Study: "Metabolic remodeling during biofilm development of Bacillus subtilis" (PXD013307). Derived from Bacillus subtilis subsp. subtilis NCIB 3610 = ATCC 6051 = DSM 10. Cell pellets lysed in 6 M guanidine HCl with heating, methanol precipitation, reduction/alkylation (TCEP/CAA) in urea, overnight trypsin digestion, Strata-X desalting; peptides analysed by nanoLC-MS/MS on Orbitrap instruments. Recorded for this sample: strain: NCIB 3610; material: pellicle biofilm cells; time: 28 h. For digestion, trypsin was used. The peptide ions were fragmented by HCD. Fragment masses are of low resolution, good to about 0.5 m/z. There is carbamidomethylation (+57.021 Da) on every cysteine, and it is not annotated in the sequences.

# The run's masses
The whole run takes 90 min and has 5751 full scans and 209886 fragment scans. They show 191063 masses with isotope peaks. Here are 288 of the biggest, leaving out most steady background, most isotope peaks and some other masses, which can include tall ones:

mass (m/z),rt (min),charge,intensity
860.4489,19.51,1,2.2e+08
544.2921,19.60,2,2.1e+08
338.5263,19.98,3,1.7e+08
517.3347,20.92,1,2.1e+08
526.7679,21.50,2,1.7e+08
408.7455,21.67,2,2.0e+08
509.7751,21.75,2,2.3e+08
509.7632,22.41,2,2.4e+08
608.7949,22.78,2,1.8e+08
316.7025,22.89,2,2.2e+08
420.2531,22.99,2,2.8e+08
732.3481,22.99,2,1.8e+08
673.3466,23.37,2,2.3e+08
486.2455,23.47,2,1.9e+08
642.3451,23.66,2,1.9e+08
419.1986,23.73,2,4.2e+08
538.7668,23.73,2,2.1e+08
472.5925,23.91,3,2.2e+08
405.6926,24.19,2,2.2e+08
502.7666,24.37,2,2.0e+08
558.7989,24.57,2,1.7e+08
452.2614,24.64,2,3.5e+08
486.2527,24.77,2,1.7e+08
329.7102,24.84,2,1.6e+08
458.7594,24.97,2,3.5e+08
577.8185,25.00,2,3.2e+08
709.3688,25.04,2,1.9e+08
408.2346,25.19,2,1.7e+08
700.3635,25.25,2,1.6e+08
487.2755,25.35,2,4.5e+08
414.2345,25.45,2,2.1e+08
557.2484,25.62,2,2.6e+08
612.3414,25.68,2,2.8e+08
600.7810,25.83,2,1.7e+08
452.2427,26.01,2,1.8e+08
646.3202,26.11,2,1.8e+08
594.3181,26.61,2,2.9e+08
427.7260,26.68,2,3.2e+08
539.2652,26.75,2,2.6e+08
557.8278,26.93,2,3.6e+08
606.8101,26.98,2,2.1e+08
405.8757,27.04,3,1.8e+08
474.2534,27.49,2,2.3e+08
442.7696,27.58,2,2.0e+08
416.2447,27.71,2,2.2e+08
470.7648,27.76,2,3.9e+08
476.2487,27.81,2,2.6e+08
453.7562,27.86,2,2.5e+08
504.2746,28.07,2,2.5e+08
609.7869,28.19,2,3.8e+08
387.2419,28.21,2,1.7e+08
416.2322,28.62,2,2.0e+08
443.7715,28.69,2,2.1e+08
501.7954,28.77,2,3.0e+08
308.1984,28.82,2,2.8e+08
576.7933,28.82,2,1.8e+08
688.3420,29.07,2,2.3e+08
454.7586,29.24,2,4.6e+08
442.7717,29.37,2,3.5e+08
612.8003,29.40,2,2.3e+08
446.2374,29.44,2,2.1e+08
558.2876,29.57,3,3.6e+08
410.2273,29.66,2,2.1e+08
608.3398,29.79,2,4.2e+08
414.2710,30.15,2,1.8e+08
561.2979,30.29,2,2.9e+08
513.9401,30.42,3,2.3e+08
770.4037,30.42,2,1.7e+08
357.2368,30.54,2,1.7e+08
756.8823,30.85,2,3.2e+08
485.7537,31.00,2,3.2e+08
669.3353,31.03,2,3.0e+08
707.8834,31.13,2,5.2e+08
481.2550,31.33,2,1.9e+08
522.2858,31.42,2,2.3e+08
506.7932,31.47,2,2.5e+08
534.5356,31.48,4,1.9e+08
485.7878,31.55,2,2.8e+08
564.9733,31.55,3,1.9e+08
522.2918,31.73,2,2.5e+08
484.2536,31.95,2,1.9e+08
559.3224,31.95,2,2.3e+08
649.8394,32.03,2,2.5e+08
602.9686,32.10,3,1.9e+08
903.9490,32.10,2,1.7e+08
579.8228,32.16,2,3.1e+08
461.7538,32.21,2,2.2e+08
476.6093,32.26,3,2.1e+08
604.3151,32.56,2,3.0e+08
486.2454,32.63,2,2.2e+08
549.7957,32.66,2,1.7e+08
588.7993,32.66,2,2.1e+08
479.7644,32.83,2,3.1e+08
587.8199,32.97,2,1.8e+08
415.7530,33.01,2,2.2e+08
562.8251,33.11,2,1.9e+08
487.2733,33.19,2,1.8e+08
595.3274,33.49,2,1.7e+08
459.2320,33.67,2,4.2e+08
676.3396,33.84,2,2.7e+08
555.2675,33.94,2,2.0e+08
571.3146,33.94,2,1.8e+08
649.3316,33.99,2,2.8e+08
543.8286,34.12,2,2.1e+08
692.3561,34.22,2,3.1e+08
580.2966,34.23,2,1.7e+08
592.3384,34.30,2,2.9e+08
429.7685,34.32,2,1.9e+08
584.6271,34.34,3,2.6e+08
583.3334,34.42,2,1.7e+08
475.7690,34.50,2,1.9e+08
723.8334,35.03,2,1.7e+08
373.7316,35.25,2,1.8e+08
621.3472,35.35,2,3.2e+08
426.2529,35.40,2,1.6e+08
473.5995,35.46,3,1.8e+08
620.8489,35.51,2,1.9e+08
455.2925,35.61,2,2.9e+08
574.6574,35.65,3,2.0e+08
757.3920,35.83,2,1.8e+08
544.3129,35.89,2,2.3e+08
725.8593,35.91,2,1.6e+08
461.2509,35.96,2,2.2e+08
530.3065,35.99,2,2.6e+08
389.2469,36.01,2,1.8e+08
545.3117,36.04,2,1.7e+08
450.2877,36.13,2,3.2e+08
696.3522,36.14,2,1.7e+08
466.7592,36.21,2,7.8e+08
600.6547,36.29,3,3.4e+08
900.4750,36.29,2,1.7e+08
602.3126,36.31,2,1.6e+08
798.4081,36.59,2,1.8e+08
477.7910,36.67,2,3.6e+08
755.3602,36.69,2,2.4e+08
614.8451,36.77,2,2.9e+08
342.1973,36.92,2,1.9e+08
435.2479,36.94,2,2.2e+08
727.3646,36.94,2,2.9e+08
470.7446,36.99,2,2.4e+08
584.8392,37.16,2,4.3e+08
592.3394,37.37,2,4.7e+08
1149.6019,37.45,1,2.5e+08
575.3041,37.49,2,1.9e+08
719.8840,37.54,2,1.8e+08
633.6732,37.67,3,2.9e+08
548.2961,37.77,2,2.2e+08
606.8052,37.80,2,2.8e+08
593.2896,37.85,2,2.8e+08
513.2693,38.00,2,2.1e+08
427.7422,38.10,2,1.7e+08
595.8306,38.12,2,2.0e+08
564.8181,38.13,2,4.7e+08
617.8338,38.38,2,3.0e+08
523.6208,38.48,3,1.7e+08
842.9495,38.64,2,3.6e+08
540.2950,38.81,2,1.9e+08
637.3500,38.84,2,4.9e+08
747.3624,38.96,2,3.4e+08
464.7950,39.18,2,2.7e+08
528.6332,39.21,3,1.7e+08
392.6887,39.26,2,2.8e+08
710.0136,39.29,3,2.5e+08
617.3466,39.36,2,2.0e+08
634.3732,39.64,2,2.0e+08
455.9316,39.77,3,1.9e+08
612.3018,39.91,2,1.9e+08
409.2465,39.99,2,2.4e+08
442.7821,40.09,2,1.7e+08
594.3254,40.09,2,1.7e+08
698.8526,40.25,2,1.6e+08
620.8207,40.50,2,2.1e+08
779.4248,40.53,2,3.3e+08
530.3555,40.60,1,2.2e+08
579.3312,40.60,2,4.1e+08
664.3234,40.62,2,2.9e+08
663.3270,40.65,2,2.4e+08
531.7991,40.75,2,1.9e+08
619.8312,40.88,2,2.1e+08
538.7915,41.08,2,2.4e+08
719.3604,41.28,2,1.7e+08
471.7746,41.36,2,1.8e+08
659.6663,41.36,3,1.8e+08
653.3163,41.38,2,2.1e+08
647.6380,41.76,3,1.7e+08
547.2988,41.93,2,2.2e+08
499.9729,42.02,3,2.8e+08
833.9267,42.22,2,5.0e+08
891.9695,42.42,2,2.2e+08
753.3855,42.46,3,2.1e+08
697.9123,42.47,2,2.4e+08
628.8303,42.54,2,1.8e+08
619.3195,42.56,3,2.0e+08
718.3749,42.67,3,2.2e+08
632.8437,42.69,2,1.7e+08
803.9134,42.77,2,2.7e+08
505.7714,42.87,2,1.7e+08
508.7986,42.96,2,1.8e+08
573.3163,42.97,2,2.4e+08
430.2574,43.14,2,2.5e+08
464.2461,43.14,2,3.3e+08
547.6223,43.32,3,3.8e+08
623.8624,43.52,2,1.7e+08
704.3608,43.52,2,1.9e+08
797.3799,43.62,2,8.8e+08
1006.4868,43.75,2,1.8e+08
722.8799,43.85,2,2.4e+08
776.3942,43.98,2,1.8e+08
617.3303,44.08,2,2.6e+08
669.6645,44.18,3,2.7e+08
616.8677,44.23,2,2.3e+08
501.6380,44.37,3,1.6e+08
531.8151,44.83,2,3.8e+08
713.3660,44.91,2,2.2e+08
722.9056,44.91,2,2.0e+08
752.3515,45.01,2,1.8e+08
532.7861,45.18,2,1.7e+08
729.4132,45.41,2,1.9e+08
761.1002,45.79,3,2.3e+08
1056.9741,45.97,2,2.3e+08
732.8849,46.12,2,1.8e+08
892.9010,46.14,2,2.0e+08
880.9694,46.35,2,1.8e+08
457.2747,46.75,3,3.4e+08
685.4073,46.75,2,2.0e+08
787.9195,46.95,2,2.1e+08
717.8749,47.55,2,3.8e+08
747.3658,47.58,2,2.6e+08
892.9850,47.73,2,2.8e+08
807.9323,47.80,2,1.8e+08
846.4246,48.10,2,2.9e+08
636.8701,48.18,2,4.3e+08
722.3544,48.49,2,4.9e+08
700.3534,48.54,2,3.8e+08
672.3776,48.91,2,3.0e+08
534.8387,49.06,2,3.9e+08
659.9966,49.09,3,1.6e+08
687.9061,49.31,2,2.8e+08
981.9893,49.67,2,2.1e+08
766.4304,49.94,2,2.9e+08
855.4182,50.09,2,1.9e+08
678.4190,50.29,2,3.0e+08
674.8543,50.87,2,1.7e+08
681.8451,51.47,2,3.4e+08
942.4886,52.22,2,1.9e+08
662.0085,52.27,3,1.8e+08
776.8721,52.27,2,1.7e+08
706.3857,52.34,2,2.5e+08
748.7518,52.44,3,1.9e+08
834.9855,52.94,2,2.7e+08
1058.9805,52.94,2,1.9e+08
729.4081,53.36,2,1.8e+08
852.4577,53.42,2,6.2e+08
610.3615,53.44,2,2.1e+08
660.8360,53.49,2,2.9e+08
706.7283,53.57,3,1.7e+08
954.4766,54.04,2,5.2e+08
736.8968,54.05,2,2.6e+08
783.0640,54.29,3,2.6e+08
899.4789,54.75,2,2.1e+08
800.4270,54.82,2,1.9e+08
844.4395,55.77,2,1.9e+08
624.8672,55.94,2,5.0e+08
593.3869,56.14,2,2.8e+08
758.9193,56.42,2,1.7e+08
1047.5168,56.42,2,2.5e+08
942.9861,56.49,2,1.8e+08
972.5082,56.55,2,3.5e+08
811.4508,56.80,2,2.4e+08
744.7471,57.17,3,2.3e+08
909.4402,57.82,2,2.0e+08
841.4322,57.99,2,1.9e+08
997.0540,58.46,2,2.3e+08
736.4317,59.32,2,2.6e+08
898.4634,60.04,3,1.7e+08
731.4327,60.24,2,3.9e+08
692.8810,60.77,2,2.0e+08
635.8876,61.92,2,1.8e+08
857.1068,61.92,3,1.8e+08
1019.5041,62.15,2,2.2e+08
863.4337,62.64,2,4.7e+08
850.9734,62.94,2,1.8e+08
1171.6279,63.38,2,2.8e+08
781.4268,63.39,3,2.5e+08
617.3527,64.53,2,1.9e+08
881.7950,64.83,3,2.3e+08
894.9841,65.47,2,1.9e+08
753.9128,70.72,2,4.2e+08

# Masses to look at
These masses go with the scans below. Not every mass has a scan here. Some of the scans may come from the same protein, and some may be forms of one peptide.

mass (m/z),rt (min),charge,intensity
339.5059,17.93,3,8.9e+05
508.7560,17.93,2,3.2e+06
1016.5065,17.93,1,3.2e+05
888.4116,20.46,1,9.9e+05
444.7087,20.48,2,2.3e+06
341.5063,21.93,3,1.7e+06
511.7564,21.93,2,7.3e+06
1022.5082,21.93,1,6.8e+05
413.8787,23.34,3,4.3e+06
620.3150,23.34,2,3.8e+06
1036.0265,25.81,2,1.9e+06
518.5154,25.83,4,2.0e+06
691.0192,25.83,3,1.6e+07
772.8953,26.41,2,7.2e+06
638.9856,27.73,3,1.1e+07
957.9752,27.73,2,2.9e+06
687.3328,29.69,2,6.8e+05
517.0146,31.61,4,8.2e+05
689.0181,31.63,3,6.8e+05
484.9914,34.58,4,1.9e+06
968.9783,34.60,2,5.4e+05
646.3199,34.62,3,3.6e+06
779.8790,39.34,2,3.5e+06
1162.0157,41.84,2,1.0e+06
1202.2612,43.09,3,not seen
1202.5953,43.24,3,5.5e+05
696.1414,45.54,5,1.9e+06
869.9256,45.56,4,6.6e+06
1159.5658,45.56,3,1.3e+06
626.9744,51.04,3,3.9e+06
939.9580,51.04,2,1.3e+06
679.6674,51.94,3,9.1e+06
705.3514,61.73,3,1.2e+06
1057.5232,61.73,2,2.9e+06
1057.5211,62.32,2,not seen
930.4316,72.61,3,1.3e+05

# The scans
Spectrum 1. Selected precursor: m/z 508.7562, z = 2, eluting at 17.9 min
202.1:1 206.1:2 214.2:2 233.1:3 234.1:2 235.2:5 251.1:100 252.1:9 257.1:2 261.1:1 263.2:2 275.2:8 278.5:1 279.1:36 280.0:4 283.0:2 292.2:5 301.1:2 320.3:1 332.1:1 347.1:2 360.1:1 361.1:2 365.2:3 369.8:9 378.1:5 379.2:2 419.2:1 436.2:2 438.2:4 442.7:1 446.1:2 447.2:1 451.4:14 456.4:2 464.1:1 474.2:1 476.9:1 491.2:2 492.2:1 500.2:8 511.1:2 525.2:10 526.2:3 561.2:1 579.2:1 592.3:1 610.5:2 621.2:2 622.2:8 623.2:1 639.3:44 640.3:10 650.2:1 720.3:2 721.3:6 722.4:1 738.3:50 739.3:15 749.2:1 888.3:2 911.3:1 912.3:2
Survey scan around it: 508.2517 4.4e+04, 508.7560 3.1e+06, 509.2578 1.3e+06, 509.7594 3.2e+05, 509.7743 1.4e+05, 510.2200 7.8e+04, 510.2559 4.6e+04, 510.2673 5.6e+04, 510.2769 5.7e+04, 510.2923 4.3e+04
Annotated peaks:
| m/z | ion |
|---|---|
| 251.1 | a2 |
| 738.3 | y6 |
| 639.3 | y5 |
| 279.1 | b2 |
| 739.3 | y6 M+1 |
| 451.4 | y7++ |
| 640.3 | y5 M+1 |
| 525.2 | y4 |
| 369.8 | y6++ |
| 275.2 | y2 |
| 622.2 | y5-NH3 |
| 721.3 | y6-NH3 |
| 378.1 | b3 |
| 438.2 | y3 |
| 526.2 | y4 M+1 |
| 621.2 | y5-H2O |
| 623.2 | y5-NH3 M+1 |
| 722.4 | y6-NH3 M+1 |
Interpretation: DYVNSYKK - near certain, 99%
Source protein: Peptide chain release factor 2 (prfB, P28367)

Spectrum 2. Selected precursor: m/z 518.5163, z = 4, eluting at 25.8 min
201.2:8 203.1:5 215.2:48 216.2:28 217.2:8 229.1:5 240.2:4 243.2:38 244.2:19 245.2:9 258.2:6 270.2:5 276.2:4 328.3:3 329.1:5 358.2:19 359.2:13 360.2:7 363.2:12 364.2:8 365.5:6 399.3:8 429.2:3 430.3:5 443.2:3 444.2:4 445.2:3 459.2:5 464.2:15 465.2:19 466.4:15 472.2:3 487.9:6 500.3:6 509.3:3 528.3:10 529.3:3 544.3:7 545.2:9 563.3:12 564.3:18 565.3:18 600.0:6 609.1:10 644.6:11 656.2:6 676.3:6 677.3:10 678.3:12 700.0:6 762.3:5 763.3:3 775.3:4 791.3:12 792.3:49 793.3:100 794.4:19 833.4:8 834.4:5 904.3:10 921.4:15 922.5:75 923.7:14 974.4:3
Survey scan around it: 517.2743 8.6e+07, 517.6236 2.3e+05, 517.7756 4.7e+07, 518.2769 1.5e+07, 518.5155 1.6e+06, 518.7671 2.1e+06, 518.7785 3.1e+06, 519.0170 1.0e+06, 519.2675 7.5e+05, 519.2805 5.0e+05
Annotated peaks:
| m/z | ion |
|---|---|
| 363.2 | y9+++ |
| 644.6 | y11++ |
| 528.3 | b4 |
| 609.1 | y10++ |
| 399.3 | b3 |
| 544.3 | y9++ |
| 656.2 | b5 |
| 258.2 | y2-NH3 |
| 487.9 | y8++ |
| 270.2 | b2 |
| 444.2 | y4-NH3 |
| 443.2 | y4-H2O |
| 529.3 | b4 M+1 |
| 974.4 | y8 |
Interpretation: RIEEQQAELDEIRGEQK - very likely, 90%
Source protein: Peptide chain release factor 2 (prfB, P28367)

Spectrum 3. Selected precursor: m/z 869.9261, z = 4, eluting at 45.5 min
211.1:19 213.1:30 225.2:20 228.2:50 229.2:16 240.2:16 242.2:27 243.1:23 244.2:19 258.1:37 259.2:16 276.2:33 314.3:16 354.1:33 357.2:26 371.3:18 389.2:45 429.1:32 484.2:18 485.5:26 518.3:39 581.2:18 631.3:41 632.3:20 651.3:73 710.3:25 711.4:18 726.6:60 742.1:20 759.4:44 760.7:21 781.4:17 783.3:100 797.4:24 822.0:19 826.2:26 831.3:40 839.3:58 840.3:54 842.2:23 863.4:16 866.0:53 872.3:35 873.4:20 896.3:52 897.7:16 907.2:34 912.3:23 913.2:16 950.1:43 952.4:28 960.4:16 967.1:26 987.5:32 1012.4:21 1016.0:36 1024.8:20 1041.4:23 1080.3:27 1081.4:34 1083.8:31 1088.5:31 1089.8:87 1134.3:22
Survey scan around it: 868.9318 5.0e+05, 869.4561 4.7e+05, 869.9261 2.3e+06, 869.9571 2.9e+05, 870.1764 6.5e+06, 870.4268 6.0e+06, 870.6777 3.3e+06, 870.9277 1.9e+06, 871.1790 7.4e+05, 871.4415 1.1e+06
Annotated peaks:
| m/z | ion |
|---|---|
| 783.3 | b13++ |
| 726.6 | b18+++ |
| 839.3 | b7 or b14++ |
| 896.3 | b15++ |
| 228.2 | b2 |
| 389.2 | y3 |
| 759.4 | y6 |
| 631.3 | y5 |
| 518.3 | y4 |
| 872.3 | y7 |
| 276.2 | y2 |
| 987.5 | y8 |
| 1088.5 | y9 |
| 1083.8 | y27+++ |
| 952.4 | b8 |
| 357.2 | b3 |
| 710.3 | b6 |
| 632.3 | y5 M+1 |
| 873.4 | y7 M+1 |
| 581.2 | b5 |
| 960.4 | b16++ or y24-H2O+++ |
Interpretation: LNESHEELQMTHDLLKEEPDTDLQLELEK - near certain, 99%
Source protein: Peptide chain release factor 2 (prfB, P28367)

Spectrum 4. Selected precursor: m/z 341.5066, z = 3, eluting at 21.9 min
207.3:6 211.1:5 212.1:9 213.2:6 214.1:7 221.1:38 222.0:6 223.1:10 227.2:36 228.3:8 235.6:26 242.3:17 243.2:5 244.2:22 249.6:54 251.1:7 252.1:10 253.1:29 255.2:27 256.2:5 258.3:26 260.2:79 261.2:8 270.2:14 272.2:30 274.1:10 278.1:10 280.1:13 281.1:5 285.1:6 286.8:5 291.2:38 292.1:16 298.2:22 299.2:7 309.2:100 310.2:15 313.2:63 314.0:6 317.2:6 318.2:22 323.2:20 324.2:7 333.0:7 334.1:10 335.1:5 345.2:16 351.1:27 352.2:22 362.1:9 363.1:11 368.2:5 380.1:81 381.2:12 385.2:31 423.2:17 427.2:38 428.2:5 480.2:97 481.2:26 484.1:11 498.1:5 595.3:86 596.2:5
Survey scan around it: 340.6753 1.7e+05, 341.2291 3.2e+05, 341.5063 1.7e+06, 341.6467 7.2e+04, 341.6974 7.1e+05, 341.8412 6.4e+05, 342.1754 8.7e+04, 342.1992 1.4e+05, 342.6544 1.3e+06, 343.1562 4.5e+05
Annotated peaks:
| m/z | ion |
|---|---|
| 309.2 | b3 |
| 480.2 | y4 |
| 380.1 | b4 |
| 260.2 | y2 |
| 272.2 | b5++ |
| 481.2 | y4 M+1 |
| 423.2 | y3 |
| 381.2 | b4 M+1 |
Interpretation: GHNAYGYLK - near certain, 99%
Source protein: Peptide chain release factor 2 (prfB, P28367)

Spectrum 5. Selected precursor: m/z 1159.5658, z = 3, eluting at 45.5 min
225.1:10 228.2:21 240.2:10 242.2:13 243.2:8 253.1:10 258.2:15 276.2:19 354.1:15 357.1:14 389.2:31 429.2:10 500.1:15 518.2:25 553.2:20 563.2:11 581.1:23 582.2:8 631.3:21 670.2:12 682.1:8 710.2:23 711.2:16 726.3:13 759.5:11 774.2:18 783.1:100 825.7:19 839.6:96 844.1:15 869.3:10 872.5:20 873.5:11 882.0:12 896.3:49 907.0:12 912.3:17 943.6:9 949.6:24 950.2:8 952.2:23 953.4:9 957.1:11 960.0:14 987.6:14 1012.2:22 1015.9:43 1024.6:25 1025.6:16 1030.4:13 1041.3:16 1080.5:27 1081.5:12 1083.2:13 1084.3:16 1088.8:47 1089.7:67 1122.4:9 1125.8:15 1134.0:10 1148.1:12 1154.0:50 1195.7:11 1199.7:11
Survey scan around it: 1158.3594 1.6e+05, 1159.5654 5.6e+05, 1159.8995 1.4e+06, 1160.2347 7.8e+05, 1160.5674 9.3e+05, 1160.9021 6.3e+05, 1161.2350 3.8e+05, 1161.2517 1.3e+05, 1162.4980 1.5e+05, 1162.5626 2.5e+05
Same neutral mass as scan 3, at another charge and at about the same time. Shared peaks include that scan's b15++, y2, y3, y4, y5, y6, y7 and y8.
Annotated peaks:
| m/z | ion |
|---|---|
| 783.1 | b13++ |
| 839.6 | b14++ |
| 896.3 | b15++ |
| 1088.8 | y9 or b18++ |
| 1015.9 | b17-H2O++ or b17-NH3++ |
| 389.2 | y3 |
| 1080.5 | b9 |
| 1024.6 | b17++ |
| 518.2 | y4 |
| 952.2 | b8 |
| 710.2 | b6 |
| 581.1 | b5 |
| 631.3 | y5 |
| 228.2 | b2 |
| 872.5 | y7 |
| 276.2 | y2 |
| 258.2 | y2-H2O |
| 844.1 | y14++ |
| 987.6 | y8 |
| 960.0 | b16++ |
| 357.1 | b3 |
| 1083.2 | y18++ |
| 1030.4 | b26+++ |
| 1081.5 | b9 M+1 |
| 907.0 | b23+++ |
| 873.5 | y7 M+1 |
| 759.5 | y6 |
| 563.2 | b5-H2O or y14+++ |
| 957.1 | y16++ |
| 1134.0 | y19++ |
| 953.4 | b8 M+1 |
| 582.2 | b5 M+1 |
| 682.1 | a6 |
Interpretation: LNESHEELQMTHDLLKEEPDTDLQLELEK - near certain, 99%
Source protein: Peptide chain release factor 2 (prfB, P28367)

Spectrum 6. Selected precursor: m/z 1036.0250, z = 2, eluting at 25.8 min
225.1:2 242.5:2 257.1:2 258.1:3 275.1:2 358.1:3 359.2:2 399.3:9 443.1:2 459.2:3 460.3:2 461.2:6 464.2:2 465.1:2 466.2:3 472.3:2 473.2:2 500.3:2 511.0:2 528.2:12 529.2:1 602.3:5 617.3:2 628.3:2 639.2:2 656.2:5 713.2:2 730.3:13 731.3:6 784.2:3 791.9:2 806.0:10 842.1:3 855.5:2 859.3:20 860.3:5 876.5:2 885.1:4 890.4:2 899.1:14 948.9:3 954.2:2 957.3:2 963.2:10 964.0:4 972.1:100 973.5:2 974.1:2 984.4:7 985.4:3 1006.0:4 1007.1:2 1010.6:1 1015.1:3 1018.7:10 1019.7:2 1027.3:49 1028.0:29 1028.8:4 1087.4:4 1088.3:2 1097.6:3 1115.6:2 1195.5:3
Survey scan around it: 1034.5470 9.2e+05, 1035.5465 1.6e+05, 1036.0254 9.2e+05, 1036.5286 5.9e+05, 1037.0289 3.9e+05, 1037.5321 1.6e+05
Same neutral mass as scan 2, at another charge and at about the same time. Shared peaks include that scan's b3, b4 and b5.
Annotated peaks:
| m/z | ion |
|---|---|
| 1027.3 | p-H2O++ |
| 1028.0 | p-NH3++ |
| 859.3 | y7 |
| 899.1 | b15++ |
| 730.3 | y6 |
| 528.2 | b4 |
| 963.2 | b16++ |
| 806.0 | b13++ |
| 399.3 | b3 |
| 984.4 | b8 |
| 461.2 | y4 |
| 731.3 | y6 M+1 |
| 860.3 | y7 M+1 |
| 656.2 | b5 |
| 1087.4 | y9 |
| 1195.5 | b10-NH3 |
| 948.9 | y16-H2O++ |
| 985.4 | b8 M+1 |
| 258.1 | y2-NH3 |
| 784.2 | b6 |
| 713.2 | y6-NH3 |
| 855.5 | b7 |
| 1088.3 | y9 M+1 |
| 529.2 | b4 M+1 |
Interpretation: RIEEQQAELDEIRGEQK - near certain, 99%
Source protein: Peptide chain release factor 2 (prfB, P28367)

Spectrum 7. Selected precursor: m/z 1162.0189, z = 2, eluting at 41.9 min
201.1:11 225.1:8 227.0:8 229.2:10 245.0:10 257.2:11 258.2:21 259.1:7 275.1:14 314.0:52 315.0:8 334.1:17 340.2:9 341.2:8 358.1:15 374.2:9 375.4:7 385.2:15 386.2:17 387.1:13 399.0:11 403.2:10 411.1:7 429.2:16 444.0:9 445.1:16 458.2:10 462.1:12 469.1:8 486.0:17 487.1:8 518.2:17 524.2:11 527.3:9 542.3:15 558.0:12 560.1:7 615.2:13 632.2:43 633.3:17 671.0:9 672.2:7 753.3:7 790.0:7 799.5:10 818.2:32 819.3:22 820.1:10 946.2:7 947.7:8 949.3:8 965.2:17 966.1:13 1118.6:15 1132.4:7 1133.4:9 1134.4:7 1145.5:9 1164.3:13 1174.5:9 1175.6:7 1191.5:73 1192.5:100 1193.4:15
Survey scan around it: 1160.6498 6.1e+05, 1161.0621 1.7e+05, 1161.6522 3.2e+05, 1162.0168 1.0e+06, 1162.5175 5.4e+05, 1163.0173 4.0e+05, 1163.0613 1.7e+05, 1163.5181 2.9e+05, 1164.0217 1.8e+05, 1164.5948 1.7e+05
Annotated peaks:
| m/z | ion |
|---|---|
| 1191.5 | y9 |
| 314.0 | b3 |
| 632.2 | y5 |
| 818.2 | y6 |
| 819.3 | y6 M+1 |
| 386.2 | y3-NH3 |
| 633.3 | y5 M+1 |
| 518.2 | y4 |
| 542.3 | b5 |
| 275.1 | y2 |
| 615.2 | y5-NH3 |
| 524.2 | b5-H2O |
| 403.2 | y3 |
| 946.2 | b8 |
| 1132.4 | b10 |
Interpretation: IAELDEQM(ox)ADPEFWNDQQK - near certain, 99%
Source protein: Peptide chain release factor 2 (prfB, P28367)

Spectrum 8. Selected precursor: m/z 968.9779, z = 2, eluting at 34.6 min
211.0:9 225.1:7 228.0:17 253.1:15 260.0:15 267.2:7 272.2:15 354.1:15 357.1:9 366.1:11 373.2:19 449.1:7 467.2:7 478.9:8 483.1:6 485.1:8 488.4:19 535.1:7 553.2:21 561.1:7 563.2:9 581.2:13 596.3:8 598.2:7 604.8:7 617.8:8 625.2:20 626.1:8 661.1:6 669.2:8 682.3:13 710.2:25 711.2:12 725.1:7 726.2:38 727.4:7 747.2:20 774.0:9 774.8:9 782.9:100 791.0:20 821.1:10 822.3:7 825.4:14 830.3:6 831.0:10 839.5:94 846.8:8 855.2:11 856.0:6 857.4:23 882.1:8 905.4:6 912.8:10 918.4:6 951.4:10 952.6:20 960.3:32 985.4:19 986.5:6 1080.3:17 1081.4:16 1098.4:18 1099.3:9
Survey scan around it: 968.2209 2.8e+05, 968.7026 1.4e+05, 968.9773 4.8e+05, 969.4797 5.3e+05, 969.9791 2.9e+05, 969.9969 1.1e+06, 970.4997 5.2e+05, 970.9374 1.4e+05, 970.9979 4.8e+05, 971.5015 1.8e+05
Relative to scan 3, this peptide measures about 1539.73 Da lighter. Shared peaks include that scan's b2, b3, b5, b6 and b13++.
Annotated peaks:
| m/z | ion |
|---|---|
| 782.9 | b13++ |
| 839.5 | b14++ or b7 |
| 726.2 | y6 |
| 960.3 | p-H2O++ |
| 710.2 | b6 |
| 857.4 | y7 |
| 553.2 | a5 |
| 625.2 | y5 |
| 747.2 | y12++ |
| 791.0 | y13++ |
| 373.2 | y3 |
| 985.4 | y8 |
| 488.4 | y4 |
| 1098.4 | y9 |
| 228.0 | b2 |
| 1080.3 | b9 |
| 260.0 | y2 |
| 581.2 | b5 |
| 682.3 | a6 |
| 711.2 | b6 M+1 |
| 821.1 | b7-H2O |
| 357.1 | b3 |
| 211.0 | b2-NH3 |
| 563.2 | b5-H2O |
| 1099.3 | y9 M+1 |
| 626.1 | y5 M+1 |
| 727.4 | y6 M+1 |
| 986.5 | y8 M+1 |
Interpretation: LNESHEELQMTHDLLK - near certain, 99%
Source protein: Peptide chain release factor 2 (prfB, P28367)

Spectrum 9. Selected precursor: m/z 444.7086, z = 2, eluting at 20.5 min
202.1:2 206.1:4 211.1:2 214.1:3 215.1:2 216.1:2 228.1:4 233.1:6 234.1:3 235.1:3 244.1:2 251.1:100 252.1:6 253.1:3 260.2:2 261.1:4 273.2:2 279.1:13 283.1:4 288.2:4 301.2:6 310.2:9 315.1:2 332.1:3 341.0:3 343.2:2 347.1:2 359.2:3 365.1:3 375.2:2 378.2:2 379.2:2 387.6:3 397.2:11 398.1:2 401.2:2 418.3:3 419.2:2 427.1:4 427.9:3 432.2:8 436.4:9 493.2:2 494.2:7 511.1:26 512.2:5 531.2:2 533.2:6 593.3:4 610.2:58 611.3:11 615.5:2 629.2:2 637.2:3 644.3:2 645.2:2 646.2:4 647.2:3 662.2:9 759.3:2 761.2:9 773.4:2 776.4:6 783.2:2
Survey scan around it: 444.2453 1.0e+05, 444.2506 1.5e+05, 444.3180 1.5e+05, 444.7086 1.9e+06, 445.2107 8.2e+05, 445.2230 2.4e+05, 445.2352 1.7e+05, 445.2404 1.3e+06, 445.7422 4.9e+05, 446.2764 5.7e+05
Relative to scan 1, the neutral mass is about 128.10 Da lighter. The peaks in common include that scan's b2. Shifted by that mass: scan 1's y3 to 310.2 (y2 here), y4 to 397.2 (y3 here), y5 to 511.1 (y4 here), y6 to 610.2 (y5 here).
Annotated peaks:
| m/z | ion |
|---|---|
| 251.1 | a2 |
| 610.2 | y5 |
| 511.1 | y4 |
| 279.1 | b2 |
| 611.3 | y5 M+1 |
| 397.2 | y3 |
| 310.2 | y2 |
| 494.2 | y4-NH3 |
| 512.2 | y4 M+1 |
| 261.1 | b2-H2O |
| 593.3 | y5-NH3 |
| 493.2 | y4-H2O |
| 398.1 | y3 M+1 |
Interpretation: DYVNSYK - near certain, 99%
Source protein: Peptide chain release factor 2 (prfB, P28367)

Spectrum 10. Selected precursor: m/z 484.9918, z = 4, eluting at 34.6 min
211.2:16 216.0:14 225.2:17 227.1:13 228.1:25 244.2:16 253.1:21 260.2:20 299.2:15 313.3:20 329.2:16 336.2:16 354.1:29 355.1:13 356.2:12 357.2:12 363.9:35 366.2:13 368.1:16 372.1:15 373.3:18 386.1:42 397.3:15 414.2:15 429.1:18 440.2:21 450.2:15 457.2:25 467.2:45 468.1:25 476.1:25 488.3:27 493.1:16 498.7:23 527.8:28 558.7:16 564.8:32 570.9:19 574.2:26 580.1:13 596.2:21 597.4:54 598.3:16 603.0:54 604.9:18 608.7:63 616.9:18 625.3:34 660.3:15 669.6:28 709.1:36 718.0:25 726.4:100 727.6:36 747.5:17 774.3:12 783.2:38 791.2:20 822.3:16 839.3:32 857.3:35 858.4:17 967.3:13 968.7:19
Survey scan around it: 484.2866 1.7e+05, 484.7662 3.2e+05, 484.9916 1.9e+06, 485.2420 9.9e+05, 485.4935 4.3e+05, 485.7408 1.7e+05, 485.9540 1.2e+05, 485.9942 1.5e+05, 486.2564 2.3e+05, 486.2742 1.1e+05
The same neutral mass as scan 8, in a different charge state and at about the same time. Shared peaks include that scan's y2, y3, y4, y5, y6, y7, y12++ and y13++.
Annotated peaks:
| m/z | ion |
|---|---|
| 726.4 | y6 |
| 608.7 | y15+++ |
| 597.4 | b10-H2O++ |
| 783.2 | b13++ |
| 363.9 | y6++ |
| 857.3 | y7 |
| 625.3 | y5 |
| 839.3 | b7 or b14++ |
| 488.3 | y4 |
| 228.1 | b2 |
| 791.2 | y13++ |
| 260.2 | y2 |
| 313.3 | y5++ |
| 373.3 | y3 |
| 858.4 | y7 M+1 |
| 747.5 | y12++ |
| 329.2 | a3 or y8+++ |
| 822.3 | b7-NH3 |
Interpretation: LNESHEELQMTHDLLK - near certain, 99%
Source protein: Peptide chain release factor 2 (prfB, P28367)

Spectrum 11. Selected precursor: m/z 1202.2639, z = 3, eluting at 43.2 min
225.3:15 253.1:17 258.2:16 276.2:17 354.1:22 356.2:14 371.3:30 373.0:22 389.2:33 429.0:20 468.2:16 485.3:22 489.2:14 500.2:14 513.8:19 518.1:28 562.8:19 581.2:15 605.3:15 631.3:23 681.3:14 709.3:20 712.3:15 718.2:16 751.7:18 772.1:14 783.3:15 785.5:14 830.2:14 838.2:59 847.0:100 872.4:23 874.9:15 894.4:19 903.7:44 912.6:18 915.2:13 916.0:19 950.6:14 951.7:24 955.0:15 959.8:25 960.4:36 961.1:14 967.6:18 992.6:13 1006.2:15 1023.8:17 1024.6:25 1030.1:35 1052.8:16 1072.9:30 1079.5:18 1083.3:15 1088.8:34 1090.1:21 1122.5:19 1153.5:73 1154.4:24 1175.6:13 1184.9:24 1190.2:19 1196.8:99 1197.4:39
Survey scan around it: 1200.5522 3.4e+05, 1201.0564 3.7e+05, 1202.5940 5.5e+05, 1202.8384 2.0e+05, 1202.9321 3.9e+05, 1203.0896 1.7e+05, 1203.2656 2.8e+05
Relative to scan 5, the neutral mass is about 128.09 Da heavier. The peaks in common include scan 5's y2, y3, y4, y5, y7 and y18++. Moved by the same mass, divided by the ion's charge: that scan's b2 to 356.2 (b3 here), b3 to 485.3 (b4 here), b5 to 709.3 (b6 here), b6 to 838.2 (b7 here), b13++ to 847.0 (b14++ here).
Annotated peaks:
| m/z | ion |
|---|---|
| 847.0 | b14++ |
| 1153.5 | b19++ or b29+++ |
| 838.2 | b7 |
| 903.7 | b15++ |
| 960.4 | b16++ |
| 1030.1 | b26+++ |
| 1088.8 | b18++ or y9 |
| 389.2 | y3 |
| 1072.9 | b27+++ |
| 518.1 | y4 |
| 872.4 | y7 |
| 631.3 | y5 |
| 485.3 | b4 |
| 709.3 | b6 |
| 894.4 | b15-H2O++ |
| 1079.5 | b18-H2O++ |
| 967.6 | b8 |
| 276.2 | y2 |
| 468.2 | b4-NH3 |
| 1083.3 | y18++ |
| 681.3 | a6 |
| 500.2 | y4-H2O |
| 356.2 | b3 |
Interpretation: KLNESHEELQMTHDLLKEEPDTDLQLELEK - near certain, 99%
Source protein: Peptide chain release factor 2 (prfB, P28367)

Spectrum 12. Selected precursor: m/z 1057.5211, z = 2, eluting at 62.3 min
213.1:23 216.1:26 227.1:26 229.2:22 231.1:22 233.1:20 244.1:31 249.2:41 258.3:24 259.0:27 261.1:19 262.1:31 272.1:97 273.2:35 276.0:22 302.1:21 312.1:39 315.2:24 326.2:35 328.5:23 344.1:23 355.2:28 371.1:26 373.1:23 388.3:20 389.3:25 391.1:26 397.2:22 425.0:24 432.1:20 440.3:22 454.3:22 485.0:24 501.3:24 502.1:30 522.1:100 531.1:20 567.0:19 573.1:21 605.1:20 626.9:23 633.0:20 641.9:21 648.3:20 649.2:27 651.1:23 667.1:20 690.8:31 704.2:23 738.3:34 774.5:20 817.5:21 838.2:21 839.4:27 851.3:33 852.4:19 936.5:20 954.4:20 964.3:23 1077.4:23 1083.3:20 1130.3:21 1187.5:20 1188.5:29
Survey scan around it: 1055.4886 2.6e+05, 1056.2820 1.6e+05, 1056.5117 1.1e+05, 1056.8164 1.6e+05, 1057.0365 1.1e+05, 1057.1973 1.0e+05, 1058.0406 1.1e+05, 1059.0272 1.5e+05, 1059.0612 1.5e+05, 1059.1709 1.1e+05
Annotated peaks:
| m/z | ion |
|---|---|
| 522.1 | y4 |
| 249.2 | a2 |
| 738.3 | y6 |
| 851.3 | y7 |
| 244.1 | y2-H2O |
| 262.1 | y2 |
| 502.1 | b4-H2O |
| 259.0 | b2-H2O |
| 649.2 | b5-H2O |
| 391.1 | b3 |
| 1077.4 | y9 |
| 373.1 | b3-H2O |
| 852.4 | y7 M+1 |
Interpretation: EFNEFELQLLLSEPYDK - near certain, 99%
Source protein: Peptide chain release factor 2 (prfB, P28367)

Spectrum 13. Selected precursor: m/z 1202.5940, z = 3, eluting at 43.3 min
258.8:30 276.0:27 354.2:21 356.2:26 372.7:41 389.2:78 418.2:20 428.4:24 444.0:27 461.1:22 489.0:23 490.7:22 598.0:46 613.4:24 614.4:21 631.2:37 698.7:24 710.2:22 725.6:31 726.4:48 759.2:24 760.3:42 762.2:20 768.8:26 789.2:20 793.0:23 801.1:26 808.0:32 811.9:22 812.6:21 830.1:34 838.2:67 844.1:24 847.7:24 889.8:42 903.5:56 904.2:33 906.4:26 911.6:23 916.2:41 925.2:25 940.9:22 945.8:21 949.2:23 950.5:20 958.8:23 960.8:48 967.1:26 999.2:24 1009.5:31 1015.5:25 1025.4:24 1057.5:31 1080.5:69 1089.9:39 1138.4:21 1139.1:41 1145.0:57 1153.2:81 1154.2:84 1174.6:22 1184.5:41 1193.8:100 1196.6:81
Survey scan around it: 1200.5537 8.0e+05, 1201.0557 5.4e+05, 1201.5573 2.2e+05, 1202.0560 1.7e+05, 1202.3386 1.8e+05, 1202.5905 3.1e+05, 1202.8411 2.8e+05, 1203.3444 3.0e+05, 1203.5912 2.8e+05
Against scan 11, the neutral mass is about 0.99 Da heavier. Shared peaks include scan 11's b3, b7, b15++, y2, y3 and y5.
Annotated peaks:
| m/z | ion |
|---|---|
| 1196.6 | p-H2O+++ |
| 1153.2 | b19++ |
| 389.2 | y3 |
| 1080.5 | b9 |
| 838.2 | b7 |
| 903.5 | b15++ |
| 760.3 | y6 |
| 631.2 | y5 |
| 276.0 | y2 |
| 356.2 | b3 |
| 613.4 | y5-H2O |
| 789.2 | b13++ |
Interpretation: KLNESHEELQMTHDLLKEEPDTDLQ(deam)LELEK - toss-up, 55%; or KLNESHEELQMTHDLLKEEPDTDLQLELEK isolated at M+1 - long shot, 20%
Source protein: Peptide chain release factor 2 (prfB, P28367), if the peptide is right

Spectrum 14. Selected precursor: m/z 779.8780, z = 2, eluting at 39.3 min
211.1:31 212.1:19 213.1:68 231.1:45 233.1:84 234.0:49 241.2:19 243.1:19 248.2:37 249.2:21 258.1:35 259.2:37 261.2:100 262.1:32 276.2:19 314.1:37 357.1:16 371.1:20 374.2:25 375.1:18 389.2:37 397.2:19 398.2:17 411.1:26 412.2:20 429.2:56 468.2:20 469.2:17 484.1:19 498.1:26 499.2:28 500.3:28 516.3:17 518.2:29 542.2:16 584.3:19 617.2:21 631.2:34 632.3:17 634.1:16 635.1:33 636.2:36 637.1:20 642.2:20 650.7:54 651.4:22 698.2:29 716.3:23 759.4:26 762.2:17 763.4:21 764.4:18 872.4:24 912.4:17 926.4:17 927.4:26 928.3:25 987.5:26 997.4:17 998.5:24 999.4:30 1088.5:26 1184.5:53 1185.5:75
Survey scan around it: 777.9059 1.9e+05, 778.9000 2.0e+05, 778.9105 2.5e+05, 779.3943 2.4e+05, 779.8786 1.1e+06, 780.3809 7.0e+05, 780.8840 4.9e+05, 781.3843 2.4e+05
Against scan 3, the neutral mass is about 1917.93 Da lighter. Recurring here: scan 3's y2, y3, y4, y5, y6, y7, y8 and y9.
Annotated peaks:
| m/z | ion |
|---|---|
| 650.7 | y11++ |
| 231.1 | a2 |
| 389.2 | y3 |
| 259.2 | b2 |
| 631.2 | y5 |
| 518.2 | y4 |
| 500.3 | y4-H2O |
| 987.5 | y8 |
| 1088.5 | y9 |
| 759.4 | y6 |
| 872.4 | y7 |
| 371.1 | y3-H2O or y6-H2O++ |
| 241.2 | b2-H2O |
| 276.2 | y2 |
| 632.3 | y5 M+1 |
Interpretation: EEPDTDLQLELEK - near certain, 99%
Source protein: Peptide chain release factor 2 (prfB, P28367)

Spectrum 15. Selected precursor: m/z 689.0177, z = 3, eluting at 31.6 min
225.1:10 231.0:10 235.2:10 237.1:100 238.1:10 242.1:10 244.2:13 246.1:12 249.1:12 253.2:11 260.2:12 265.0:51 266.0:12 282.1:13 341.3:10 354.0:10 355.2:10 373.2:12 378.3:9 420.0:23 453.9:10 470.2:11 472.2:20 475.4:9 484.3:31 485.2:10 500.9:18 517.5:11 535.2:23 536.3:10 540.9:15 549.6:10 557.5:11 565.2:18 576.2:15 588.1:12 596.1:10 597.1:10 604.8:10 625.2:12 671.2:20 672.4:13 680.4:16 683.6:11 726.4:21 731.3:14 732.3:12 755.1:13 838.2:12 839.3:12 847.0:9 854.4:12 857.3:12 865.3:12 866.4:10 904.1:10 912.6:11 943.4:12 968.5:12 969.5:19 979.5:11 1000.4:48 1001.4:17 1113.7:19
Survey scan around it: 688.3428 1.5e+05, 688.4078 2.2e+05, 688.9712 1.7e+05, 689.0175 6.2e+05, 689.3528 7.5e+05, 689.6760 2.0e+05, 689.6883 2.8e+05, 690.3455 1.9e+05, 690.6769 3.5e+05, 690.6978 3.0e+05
Compared with scan 8, the neutral mass is about 128.09 Da heavier. Shared peaks include scan 8's y2, y3, y5, y6 and y7.
Annotated peaks:
| m/z | ion |
|---|---|
| 484.3 | b8++ |
| 420.0 | b7++ |
| 726.4 | y6 |
| 540.9 | b9++ or y9-H2O++ |
| 260.2 | y2 |
| 373.2 | y3 |
| 857.3 | y7 |
| 625.2 | y5 |
| 912.6 | y15++ |
| 604.8 | b10++ |
| 242.1 | b2 or y2-H2O |
Interpretation: KLNESHEELQMTHDLLK - near certain, 99%
Source protein: Peptide chain release factor 2 (prfB, P28367)

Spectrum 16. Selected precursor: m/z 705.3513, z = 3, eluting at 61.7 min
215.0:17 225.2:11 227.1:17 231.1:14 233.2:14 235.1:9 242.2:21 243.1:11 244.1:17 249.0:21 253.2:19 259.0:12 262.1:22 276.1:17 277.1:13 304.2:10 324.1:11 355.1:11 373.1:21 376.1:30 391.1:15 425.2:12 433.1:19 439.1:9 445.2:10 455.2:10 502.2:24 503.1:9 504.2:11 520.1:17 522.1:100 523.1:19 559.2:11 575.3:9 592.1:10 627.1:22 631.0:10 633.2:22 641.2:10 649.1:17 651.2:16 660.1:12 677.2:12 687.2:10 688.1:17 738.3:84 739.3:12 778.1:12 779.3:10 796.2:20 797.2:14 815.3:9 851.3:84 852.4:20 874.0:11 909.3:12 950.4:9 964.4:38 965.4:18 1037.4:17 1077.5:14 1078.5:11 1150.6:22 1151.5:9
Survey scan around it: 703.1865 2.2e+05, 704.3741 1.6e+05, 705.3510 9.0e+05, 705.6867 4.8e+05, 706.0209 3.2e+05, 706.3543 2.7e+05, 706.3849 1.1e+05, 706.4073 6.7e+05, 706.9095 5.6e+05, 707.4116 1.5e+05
The same neutral mass as scan 12, in a different charge state. Shared peaks include scan 12's b3, y2, y4, y6, y7 and y9.
Annotated peaks:
| m/z | ion |
|---|---|
| 522.1 | y4 |
| 851.3 | y7 |
| 738.3 | y6 |
| 964.4 | y8 |
| 262.1 | y2 |
| 633.2 | y5-H2O |
| 249.0 | a2 |
| 796.2 | b6 |
| 852.4 | y7 M+1 |
| 523.1 | y4 M+1 |
| 965.4 | y8 M+1 |
| 1037.4 | b8 |
| 520.1 | b4 |
| 651.2 | y5 |
| 391.1 | b3 |
| 1077.5 | y9 |
| 259.0 | b2-H2O |
| 425.2 | y3 |
| 739.3 | y6 M+1 |
| 909.3 | b7 |
| 1078.5 | y9 M+1 |
Interpretation: EFNEFELQLLLSEPYDK - near certain, 99%
Source protein: Peptide chain release factor 2 (prfB, P28367)

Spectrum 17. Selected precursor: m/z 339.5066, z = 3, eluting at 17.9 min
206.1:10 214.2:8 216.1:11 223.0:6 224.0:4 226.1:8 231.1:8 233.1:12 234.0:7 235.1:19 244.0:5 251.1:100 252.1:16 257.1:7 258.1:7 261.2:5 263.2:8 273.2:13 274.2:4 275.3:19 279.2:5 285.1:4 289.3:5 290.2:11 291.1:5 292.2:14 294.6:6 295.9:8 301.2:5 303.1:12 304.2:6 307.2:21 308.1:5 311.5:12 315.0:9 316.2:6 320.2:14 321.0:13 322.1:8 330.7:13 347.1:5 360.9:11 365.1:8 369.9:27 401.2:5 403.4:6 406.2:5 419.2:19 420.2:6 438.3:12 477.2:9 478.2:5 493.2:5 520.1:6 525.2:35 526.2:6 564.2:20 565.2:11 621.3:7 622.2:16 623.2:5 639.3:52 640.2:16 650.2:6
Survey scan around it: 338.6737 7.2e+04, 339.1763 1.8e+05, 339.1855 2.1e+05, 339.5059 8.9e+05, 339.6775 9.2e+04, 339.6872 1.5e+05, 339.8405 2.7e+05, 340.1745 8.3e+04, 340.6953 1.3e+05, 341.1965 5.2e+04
Same neutral mass as scan 1, at another charge and at about the same time. Shared peaks include that scan's b2, y2, y3, y4, y5 and y6++.
Annotated peaks:
| m/z | ion |
|---|---|
| 251.1 | a2 |
| 639.3 | y5 |
| 525.2 | y4 |
| 369.9 | y6++ |
| 275.3 | y2 |
| 640.2 | y5 M+1 |
| 320.2 | y5++ |
| 438.3 | y3 |
| 290.2 | b5++ |
| 263.2 | y4++ |
| 526.2 | y4 M+1 |
| 279.2 | b2 |
Interpretation: DYVNSYKK - near certain, 98%
Source protein: Peptide chain release factor 2 (prfB, P28367)

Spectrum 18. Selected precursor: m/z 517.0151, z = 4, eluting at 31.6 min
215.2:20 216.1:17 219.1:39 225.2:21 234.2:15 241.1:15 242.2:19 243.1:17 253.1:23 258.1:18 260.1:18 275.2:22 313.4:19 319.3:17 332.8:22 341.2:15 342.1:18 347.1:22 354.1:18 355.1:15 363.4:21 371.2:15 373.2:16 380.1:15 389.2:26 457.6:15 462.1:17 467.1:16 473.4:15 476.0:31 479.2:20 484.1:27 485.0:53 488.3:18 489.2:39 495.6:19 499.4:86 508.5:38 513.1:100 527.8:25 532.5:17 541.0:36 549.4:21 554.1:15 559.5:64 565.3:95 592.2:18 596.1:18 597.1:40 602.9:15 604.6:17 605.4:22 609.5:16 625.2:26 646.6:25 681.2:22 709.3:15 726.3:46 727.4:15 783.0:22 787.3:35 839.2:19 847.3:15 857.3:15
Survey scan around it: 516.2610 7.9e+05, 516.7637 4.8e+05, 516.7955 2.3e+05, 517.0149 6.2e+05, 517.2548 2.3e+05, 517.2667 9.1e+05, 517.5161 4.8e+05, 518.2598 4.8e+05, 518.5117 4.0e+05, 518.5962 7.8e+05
Same neutral mass as scan 15, in a different charge state and at about the same time. The peaks in common include that scan's b10++, y2, y3, y5, y6 and y7.
Annotated peaks:
| m/z | ion |
|---|---|
| 485.0 | b4 |
| 726.3 | y6 |
| 541.0 | b9++ |
| 484.1 | b8++ or y8-H2O++ |
| 625.2 | y5 |
| 242.2 | b2 or y2-H2O |
| 260.1 | y2 |
| 488.3 | y4 |
| 604.6 | b10++ |
| 373.2 | y3 |
| 467.1 | b4-H2O |
| 709.3 | b6 |
| 727.4 | y6 M+1 |
| 857.3 | y7 |
Interpretation: KLNESHEELQMTHDLLK - near certain, 99%
Source protein: Peptide chain release factor 2 (prfB, P28367)

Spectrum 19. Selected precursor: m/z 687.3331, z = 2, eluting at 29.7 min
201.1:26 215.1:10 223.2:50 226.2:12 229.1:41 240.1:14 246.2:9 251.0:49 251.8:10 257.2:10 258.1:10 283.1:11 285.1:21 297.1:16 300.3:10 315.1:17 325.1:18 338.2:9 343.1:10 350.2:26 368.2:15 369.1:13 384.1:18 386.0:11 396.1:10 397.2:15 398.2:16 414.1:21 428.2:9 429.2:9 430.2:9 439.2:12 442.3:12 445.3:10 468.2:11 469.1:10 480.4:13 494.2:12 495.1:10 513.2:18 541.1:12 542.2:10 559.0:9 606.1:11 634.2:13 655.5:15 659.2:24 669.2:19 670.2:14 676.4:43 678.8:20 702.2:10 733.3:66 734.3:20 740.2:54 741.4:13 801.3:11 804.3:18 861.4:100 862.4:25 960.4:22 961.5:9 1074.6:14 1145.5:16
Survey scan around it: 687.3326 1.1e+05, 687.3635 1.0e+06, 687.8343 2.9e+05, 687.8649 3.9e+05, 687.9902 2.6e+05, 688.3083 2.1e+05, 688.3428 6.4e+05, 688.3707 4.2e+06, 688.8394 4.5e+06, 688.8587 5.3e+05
Annotated peaks:
| m/z | ion |
|---|---|
| 740.2 | y6 |
| 223.2 | a2 |
| 251.0 | b2 |
| 229.1 | y2-NH3 |
| 350.2 | b3 |
| 741.4 | y6 M+1 |
| 634.2 | b5 |
| 480.4 | y4 |
| 246.2 | y2 |
Interpretation: SYVFHPYSM(ox)VK - near certain, 99%
Source protein: Peptide chain release factor 2 (prfB, P28367)

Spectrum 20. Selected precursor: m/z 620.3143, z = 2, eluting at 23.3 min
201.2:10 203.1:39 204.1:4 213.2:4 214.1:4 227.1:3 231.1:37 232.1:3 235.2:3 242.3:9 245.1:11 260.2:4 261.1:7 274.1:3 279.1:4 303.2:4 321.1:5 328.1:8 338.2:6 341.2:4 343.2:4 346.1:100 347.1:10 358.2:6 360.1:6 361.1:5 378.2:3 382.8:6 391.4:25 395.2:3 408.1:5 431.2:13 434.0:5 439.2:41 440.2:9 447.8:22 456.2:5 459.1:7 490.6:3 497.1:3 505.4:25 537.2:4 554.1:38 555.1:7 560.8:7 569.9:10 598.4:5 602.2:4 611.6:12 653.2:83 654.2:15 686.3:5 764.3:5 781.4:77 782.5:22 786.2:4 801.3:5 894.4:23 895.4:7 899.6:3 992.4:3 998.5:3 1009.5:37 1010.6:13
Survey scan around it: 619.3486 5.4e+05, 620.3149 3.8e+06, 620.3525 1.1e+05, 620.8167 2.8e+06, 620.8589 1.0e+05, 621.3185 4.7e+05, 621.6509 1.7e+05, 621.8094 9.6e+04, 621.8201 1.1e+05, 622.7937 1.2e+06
Annotated peaks:
| m/z | ion |
|---|---|
| 346.1 | b3 |
| 653.2 | y5 |
| 781.4 | y6 |
| 439.2 | y3 |
| 203.1 | a2 |
| 554.1 | y4 |
| 231.1 | b2 |
| 1009.5 | y8 |
| 391.4 | y6++ |
| 505.4 | y8++ |
| 894.4 | y7 |
| 782.5 | y6 M+1 |
| 447.8 | y7++ |
| 654.2 | y5 M+1 |
| 431.2 | a4 |
| 1010.6 | y8 M+1 |
| 611.6 | p-H2O++ |
| 569.9 | y9++ |
| 440.2 | y3 M+1 |
| 328.1 | b3-H2O |
| 555.1 | y4 M+1 |
| 895.4 | y7 M+1 |
| 459.1 | b4 |
| 338.2 | y2 |
| 801.3 | b7 |
| 686.3 | b6 |
| 764.3 | y6-NH3 |
| 321.1 | y2-NH3 |
| 213.2 | b2-H2O |
| 537.2 | y4-NH3 |
| 992.4 | y8-NH3 |
Interpretation: TEDIKVDTYR - near certain, 99%
Source protein: Peptide chain release factor 2 (prfB, P28367)

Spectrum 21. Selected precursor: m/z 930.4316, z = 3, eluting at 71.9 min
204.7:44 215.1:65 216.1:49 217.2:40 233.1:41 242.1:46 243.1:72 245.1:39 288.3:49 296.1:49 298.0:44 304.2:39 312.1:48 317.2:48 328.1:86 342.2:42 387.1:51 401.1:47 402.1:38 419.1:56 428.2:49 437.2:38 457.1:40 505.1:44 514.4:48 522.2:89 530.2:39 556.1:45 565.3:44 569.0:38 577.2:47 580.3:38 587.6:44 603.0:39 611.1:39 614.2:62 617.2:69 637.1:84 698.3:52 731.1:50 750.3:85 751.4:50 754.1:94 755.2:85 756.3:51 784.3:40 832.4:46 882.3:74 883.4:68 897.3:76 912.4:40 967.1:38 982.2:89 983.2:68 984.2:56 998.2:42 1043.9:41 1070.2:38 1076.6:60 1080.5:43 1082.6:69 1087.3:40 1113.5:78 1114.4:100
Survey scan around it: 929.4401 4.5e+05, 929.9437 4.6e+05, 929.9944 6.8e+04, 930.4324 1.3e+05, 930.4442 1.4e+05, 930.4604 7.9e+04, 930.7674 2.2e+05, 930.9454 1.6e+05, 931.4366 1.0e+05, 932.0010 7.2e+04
Annotated peaks:
| m/z | ion |
|---|---|
| 522.2 | y4 |
| 750.3 | y6 |
| 637.1 | y5 |
| 1113.5 | y9 |
| 897.3 | y7 |
| 751.4 | y6 M+1 |
| 288.3 | y2 |
| 577.2 | b5 |
| 998.2 | y8 |
Interpretation: TNTEMGNVQAVMDGDIDTFIDAYLR - very likely, 90%
Source protein: Peptide chain release factor 2 (prfB, P28367)

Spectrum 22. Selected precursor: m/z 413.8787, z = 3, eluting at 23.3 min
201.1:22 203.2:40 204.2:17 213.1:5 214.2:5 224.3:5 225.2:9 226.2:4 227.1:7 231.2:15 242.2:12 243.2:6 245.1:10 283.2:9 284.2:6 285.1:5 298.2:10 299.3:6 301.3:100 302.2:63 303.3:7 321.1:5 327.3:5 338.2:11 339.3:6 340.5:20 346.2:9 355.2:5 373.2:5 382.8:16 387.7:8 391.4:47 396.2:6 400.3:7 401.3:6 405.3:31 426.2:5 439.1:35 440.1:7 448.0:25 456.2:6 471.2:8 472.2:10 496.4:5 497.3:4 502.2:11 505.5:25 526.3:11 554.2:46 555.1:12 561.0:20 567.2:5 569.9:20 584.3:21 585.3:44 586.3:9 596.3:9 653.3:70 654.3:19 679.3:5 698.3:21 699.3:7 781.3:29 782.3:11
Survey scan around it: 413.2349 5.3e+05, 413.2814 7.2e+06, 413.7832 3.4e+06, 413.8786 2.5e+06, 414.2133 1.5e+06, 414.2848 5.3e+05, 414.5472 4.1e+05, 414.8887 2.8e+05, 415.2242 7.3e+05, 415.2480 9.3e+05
Same neutral mass as scan 20, at another charge and at about the same time. Recurring here: scan 20's y3, y4, y5, y6, y6++, y7++, y8++ and y9++.
Annotated peaks:
| m/z | ion |
|---|---|
| 653.3 | y5 |
| 391.4 | y6++ |
| 554.2 | y4 |
| 203.2 | a2 |
| 439.1 | y3 |
| 781.3 | y6 |
| 505.5 | y8++ |
| 448.0 | y7++ |
| 569.9 | y9++ |
| 654.3 | y5 M+1 |
| 555.1 | y4 M+1 |
| 782.3 | y6 M+1 |
| 338.2 | y2 |
| 346.2 | b3 |
| 440.1 | y3 M+1 |
| 327.3 | y5++ |
Interpretation: TEDIKVDTYR - near certain, 99%
Source protein: Peptide chain release factor 2 (prfB, P28367)

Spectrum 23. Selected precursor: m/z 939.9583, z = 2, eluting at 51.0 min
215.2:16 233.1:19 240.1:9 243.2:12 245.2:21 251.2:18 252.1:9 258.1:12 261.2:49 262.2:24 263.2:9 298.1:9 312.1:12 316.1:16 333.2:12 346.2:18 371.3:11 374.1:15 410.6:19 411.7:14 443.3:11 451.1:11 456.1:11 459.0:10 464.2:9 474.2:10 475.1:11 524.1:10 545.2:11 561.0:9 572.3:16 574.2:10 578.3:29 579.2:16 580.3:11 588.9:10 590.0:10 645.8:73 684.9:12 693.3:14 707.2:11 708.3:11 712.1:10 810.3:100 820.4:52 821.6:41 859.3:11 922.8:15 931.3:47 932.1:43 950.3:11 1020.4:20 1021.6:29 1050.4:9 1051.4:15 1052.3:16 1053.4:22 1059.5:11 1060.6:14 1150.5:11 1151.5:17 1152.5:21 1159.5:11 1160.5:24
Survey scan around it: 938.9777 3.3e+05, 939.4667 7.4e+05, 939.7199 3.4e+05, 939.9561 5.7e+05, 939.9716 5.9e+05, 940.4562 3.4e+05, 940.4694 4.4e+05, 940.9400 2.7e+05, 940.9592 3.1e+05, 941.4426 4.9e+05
Annotated peaks:
| m/z | ion |
|---|---|
| 810.3 | y14++ |
| 645.8 | y11++ |
| 820.4 | y7 |
| 261.2 | b2 |
| 931.3 | p-H2O++ |
| 578.3 | y5 |
| 262.2 | y2 |
| 245.2 | y2-NH3 |
| 1020.4 | y9 |
| 233.1 | a2 |
| 346.2 | a3 |
| 572.3 | b5-H2O |
| 374.1 | b3 |
| 243.2 | b2-H2O |
| 333.2 | y3 |
| 443.3 | b4-H2O |
| 859.3 | b7 |
| 1059.5 | b9 |
| 588.9 | y10++ |
| 464.2 | y4 |
Interpretation: MELSEIRAELENMASR - near certain, 99%
Source protein: Peptide chain release factor 2 (prfB, P28367)

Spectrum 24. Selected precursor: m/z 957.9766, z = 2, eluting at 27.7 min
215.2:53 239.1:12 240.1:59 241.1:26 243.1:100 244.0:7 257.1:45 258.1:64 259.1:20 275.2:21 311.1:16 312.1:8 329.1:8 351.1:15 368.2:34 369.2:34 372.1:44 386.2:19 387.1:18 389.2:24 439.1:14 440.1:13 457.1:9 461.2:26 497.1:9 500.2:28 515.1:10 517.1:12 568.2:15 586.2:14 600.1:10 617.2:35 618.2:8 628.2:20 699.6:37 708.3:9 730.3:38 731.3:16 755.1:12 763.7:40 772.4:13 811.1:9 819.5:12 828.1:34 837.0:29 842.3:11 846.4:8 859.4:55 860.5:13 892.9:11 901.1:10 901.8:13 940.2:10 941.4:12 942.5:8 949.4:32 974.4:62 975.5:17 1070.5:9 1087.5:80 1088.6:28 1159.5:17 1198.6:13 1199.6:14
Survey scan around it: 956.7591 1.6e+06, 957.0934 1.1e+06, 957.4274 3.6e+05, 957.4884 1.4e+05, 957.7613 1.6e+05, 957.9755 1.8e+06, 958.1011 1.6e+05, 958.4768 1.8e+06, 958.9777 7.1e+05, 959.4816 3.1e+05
Against scan 6, the neutral mass is about 156.10 Da lighter. The peaks in common include that scan's y4, y6, y7 and y9. Moved by the same mass: that scan's b3 to 243.1 (b2 here), b4 to 372.1 (b3 here), b5 to 500.2 (b4 here), b6 to 628.2 (b5 here).
Annotated peaks:
| m/z | ion |
|---|---|
| 243.1 | b2 |
| 1087.5 | y9 |
| 258.1 | y2-NH3 |
| 974.4 | y8 |
| 859.4 | y7 |
| 215.2 | a2 |
| 257.1 | y2-H2O |
| 372.1 | b3 |
| 730.3 | y6 |
| 617.2 | y5 |
| 949.4 | p-H2O++ |
| 837.0 | y14++ |
| 1088.6 | y9 M+1 |
| 500.2 | b4 |
| 461.2 | y4 |
| 275.2 | y2 |
| 628.2 | b5 |
| 975.5 | y8 M+1 |
| 731.3 | y6 M+1 |
| 1199.6 | y10-NH3 |
| 860.5 | y7 M+1 |
| 772.4 | y13++ |
| 1198.6 | y10-H2O |
| 941.4 | b8 |
| 842.3 | y7-NH3 |
| 1070.5 | y9-NH3 |
| 708.3 | y12++ |
| 618.2 | y5 M+1 |
| 942.5 | b8 M+1 |
Interpretation: IEEQQAELDEIRGEQK - near certain, 99%
Source protein: Peptide chain release factor 2 (prfB, P28367)

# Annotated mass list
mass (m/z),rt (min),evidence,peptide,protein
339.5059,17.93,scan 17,DYVNSYKK,prfB
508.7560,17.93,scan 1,DYVNSYKK,prfB
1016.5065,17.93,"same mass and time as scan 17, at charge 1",DYVNSYKK,prfB
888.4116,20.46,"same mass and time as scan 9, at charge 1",DYVNSYK,prfB
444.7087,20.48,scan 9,DYVNSYK,prfB
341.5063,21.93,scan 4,GHNAYGYLK,prfB
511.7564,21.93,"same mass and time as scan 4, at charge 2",GHNAYGYLK,prfB
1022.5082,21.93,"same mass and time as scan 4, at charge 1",GHNAYGYLK,prfB
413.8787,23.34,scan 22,TEDIKVDTYR,prfB
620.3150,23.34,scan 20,TEDIKVDTYR,prfB
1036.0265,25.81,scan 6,RIEEQQAELDEIRGEQK,prfB
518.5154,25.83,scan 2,RIEEQQAELDEIRGEQK,prfB
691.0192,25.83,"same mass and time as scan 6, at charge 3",RIEEQQAELDEIRGEQK,prfB
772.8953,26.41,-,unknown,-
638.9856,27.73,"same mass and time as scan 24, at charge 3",IEEQQAELDEIRGEQK,prfB
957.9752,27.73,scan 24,IEEQQAELDEIRGEQK,prfB
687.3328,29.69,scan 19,SYVFHPYSM(ox)VK,prfB
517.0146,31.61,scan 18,KLNESHEELQMTHDLLK,prfB
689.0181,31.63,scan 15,KLNESHEELQMTHDLLK,prfB
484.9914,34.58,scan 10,LNESHEELQMTHDLLK,prfB
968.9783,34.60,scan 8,LNESHEELQMTHDLLK,prfB
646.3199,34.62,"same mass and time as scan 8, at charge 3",LNESHEELQMTHDLLK,prfB
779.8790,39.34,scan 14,EEPDTDLQLELEK,prfB
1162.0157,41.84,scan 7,IAELDEQM(ox)ADPEFWNDQQK,prfB
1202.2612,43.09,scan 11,KLNESHEELQMTHDLLKEEPDTDLQLELEK,prfB
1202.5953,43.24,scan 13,KLNESHEELQMTHDLLKEEPDTDLQ(deam)LELEK (uncertain),"prfB, if the peptide is right"
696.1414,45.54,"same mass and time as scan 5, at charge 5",LNESHEELQMTHDLLKEEPDTDLQLELEK,prfB
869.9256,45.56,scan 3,LNESHEELQMTHDLLKEEPDTDLQLELEK,prfB
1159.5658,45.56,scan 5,LNESHEELQMTHDLLKEEPDTDLQLELEK,prfB
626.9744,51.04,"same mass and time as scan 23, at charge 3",MELSEIRAELENMASR,prfB
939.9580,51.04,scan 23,MELSEIRAELENMASR,prfB
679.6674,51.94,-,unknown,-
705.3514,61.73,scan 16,EFNEFELQLLLSEPYDK,prfB
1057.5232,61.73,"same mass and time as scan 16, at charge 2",EFNEFELQLLLSEPYDK,prfB
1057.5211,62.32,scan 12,EFNEFELQLLLSEPYDK,prfB
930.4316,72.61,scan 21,TNTEMGNVQAVMDGDIDTFIDAYLR,prfB

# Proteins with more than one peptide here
- Scans 1, 2, 3, 4, 5, 6, 7, 8, 9, 10, 11, 12, 14, 15, 16, 17, 18, 19, 20, 21, 22, 23 and 24: 16 peptides of Peptide chain release factor 2 (prfB, P28367). These scans cover residues 1-16, 33-51, 64-100, 108-124, 184-192, 235-244, 298-314, 324-334 and 338-362 of its 366 residues. Scan 13 may belong here too.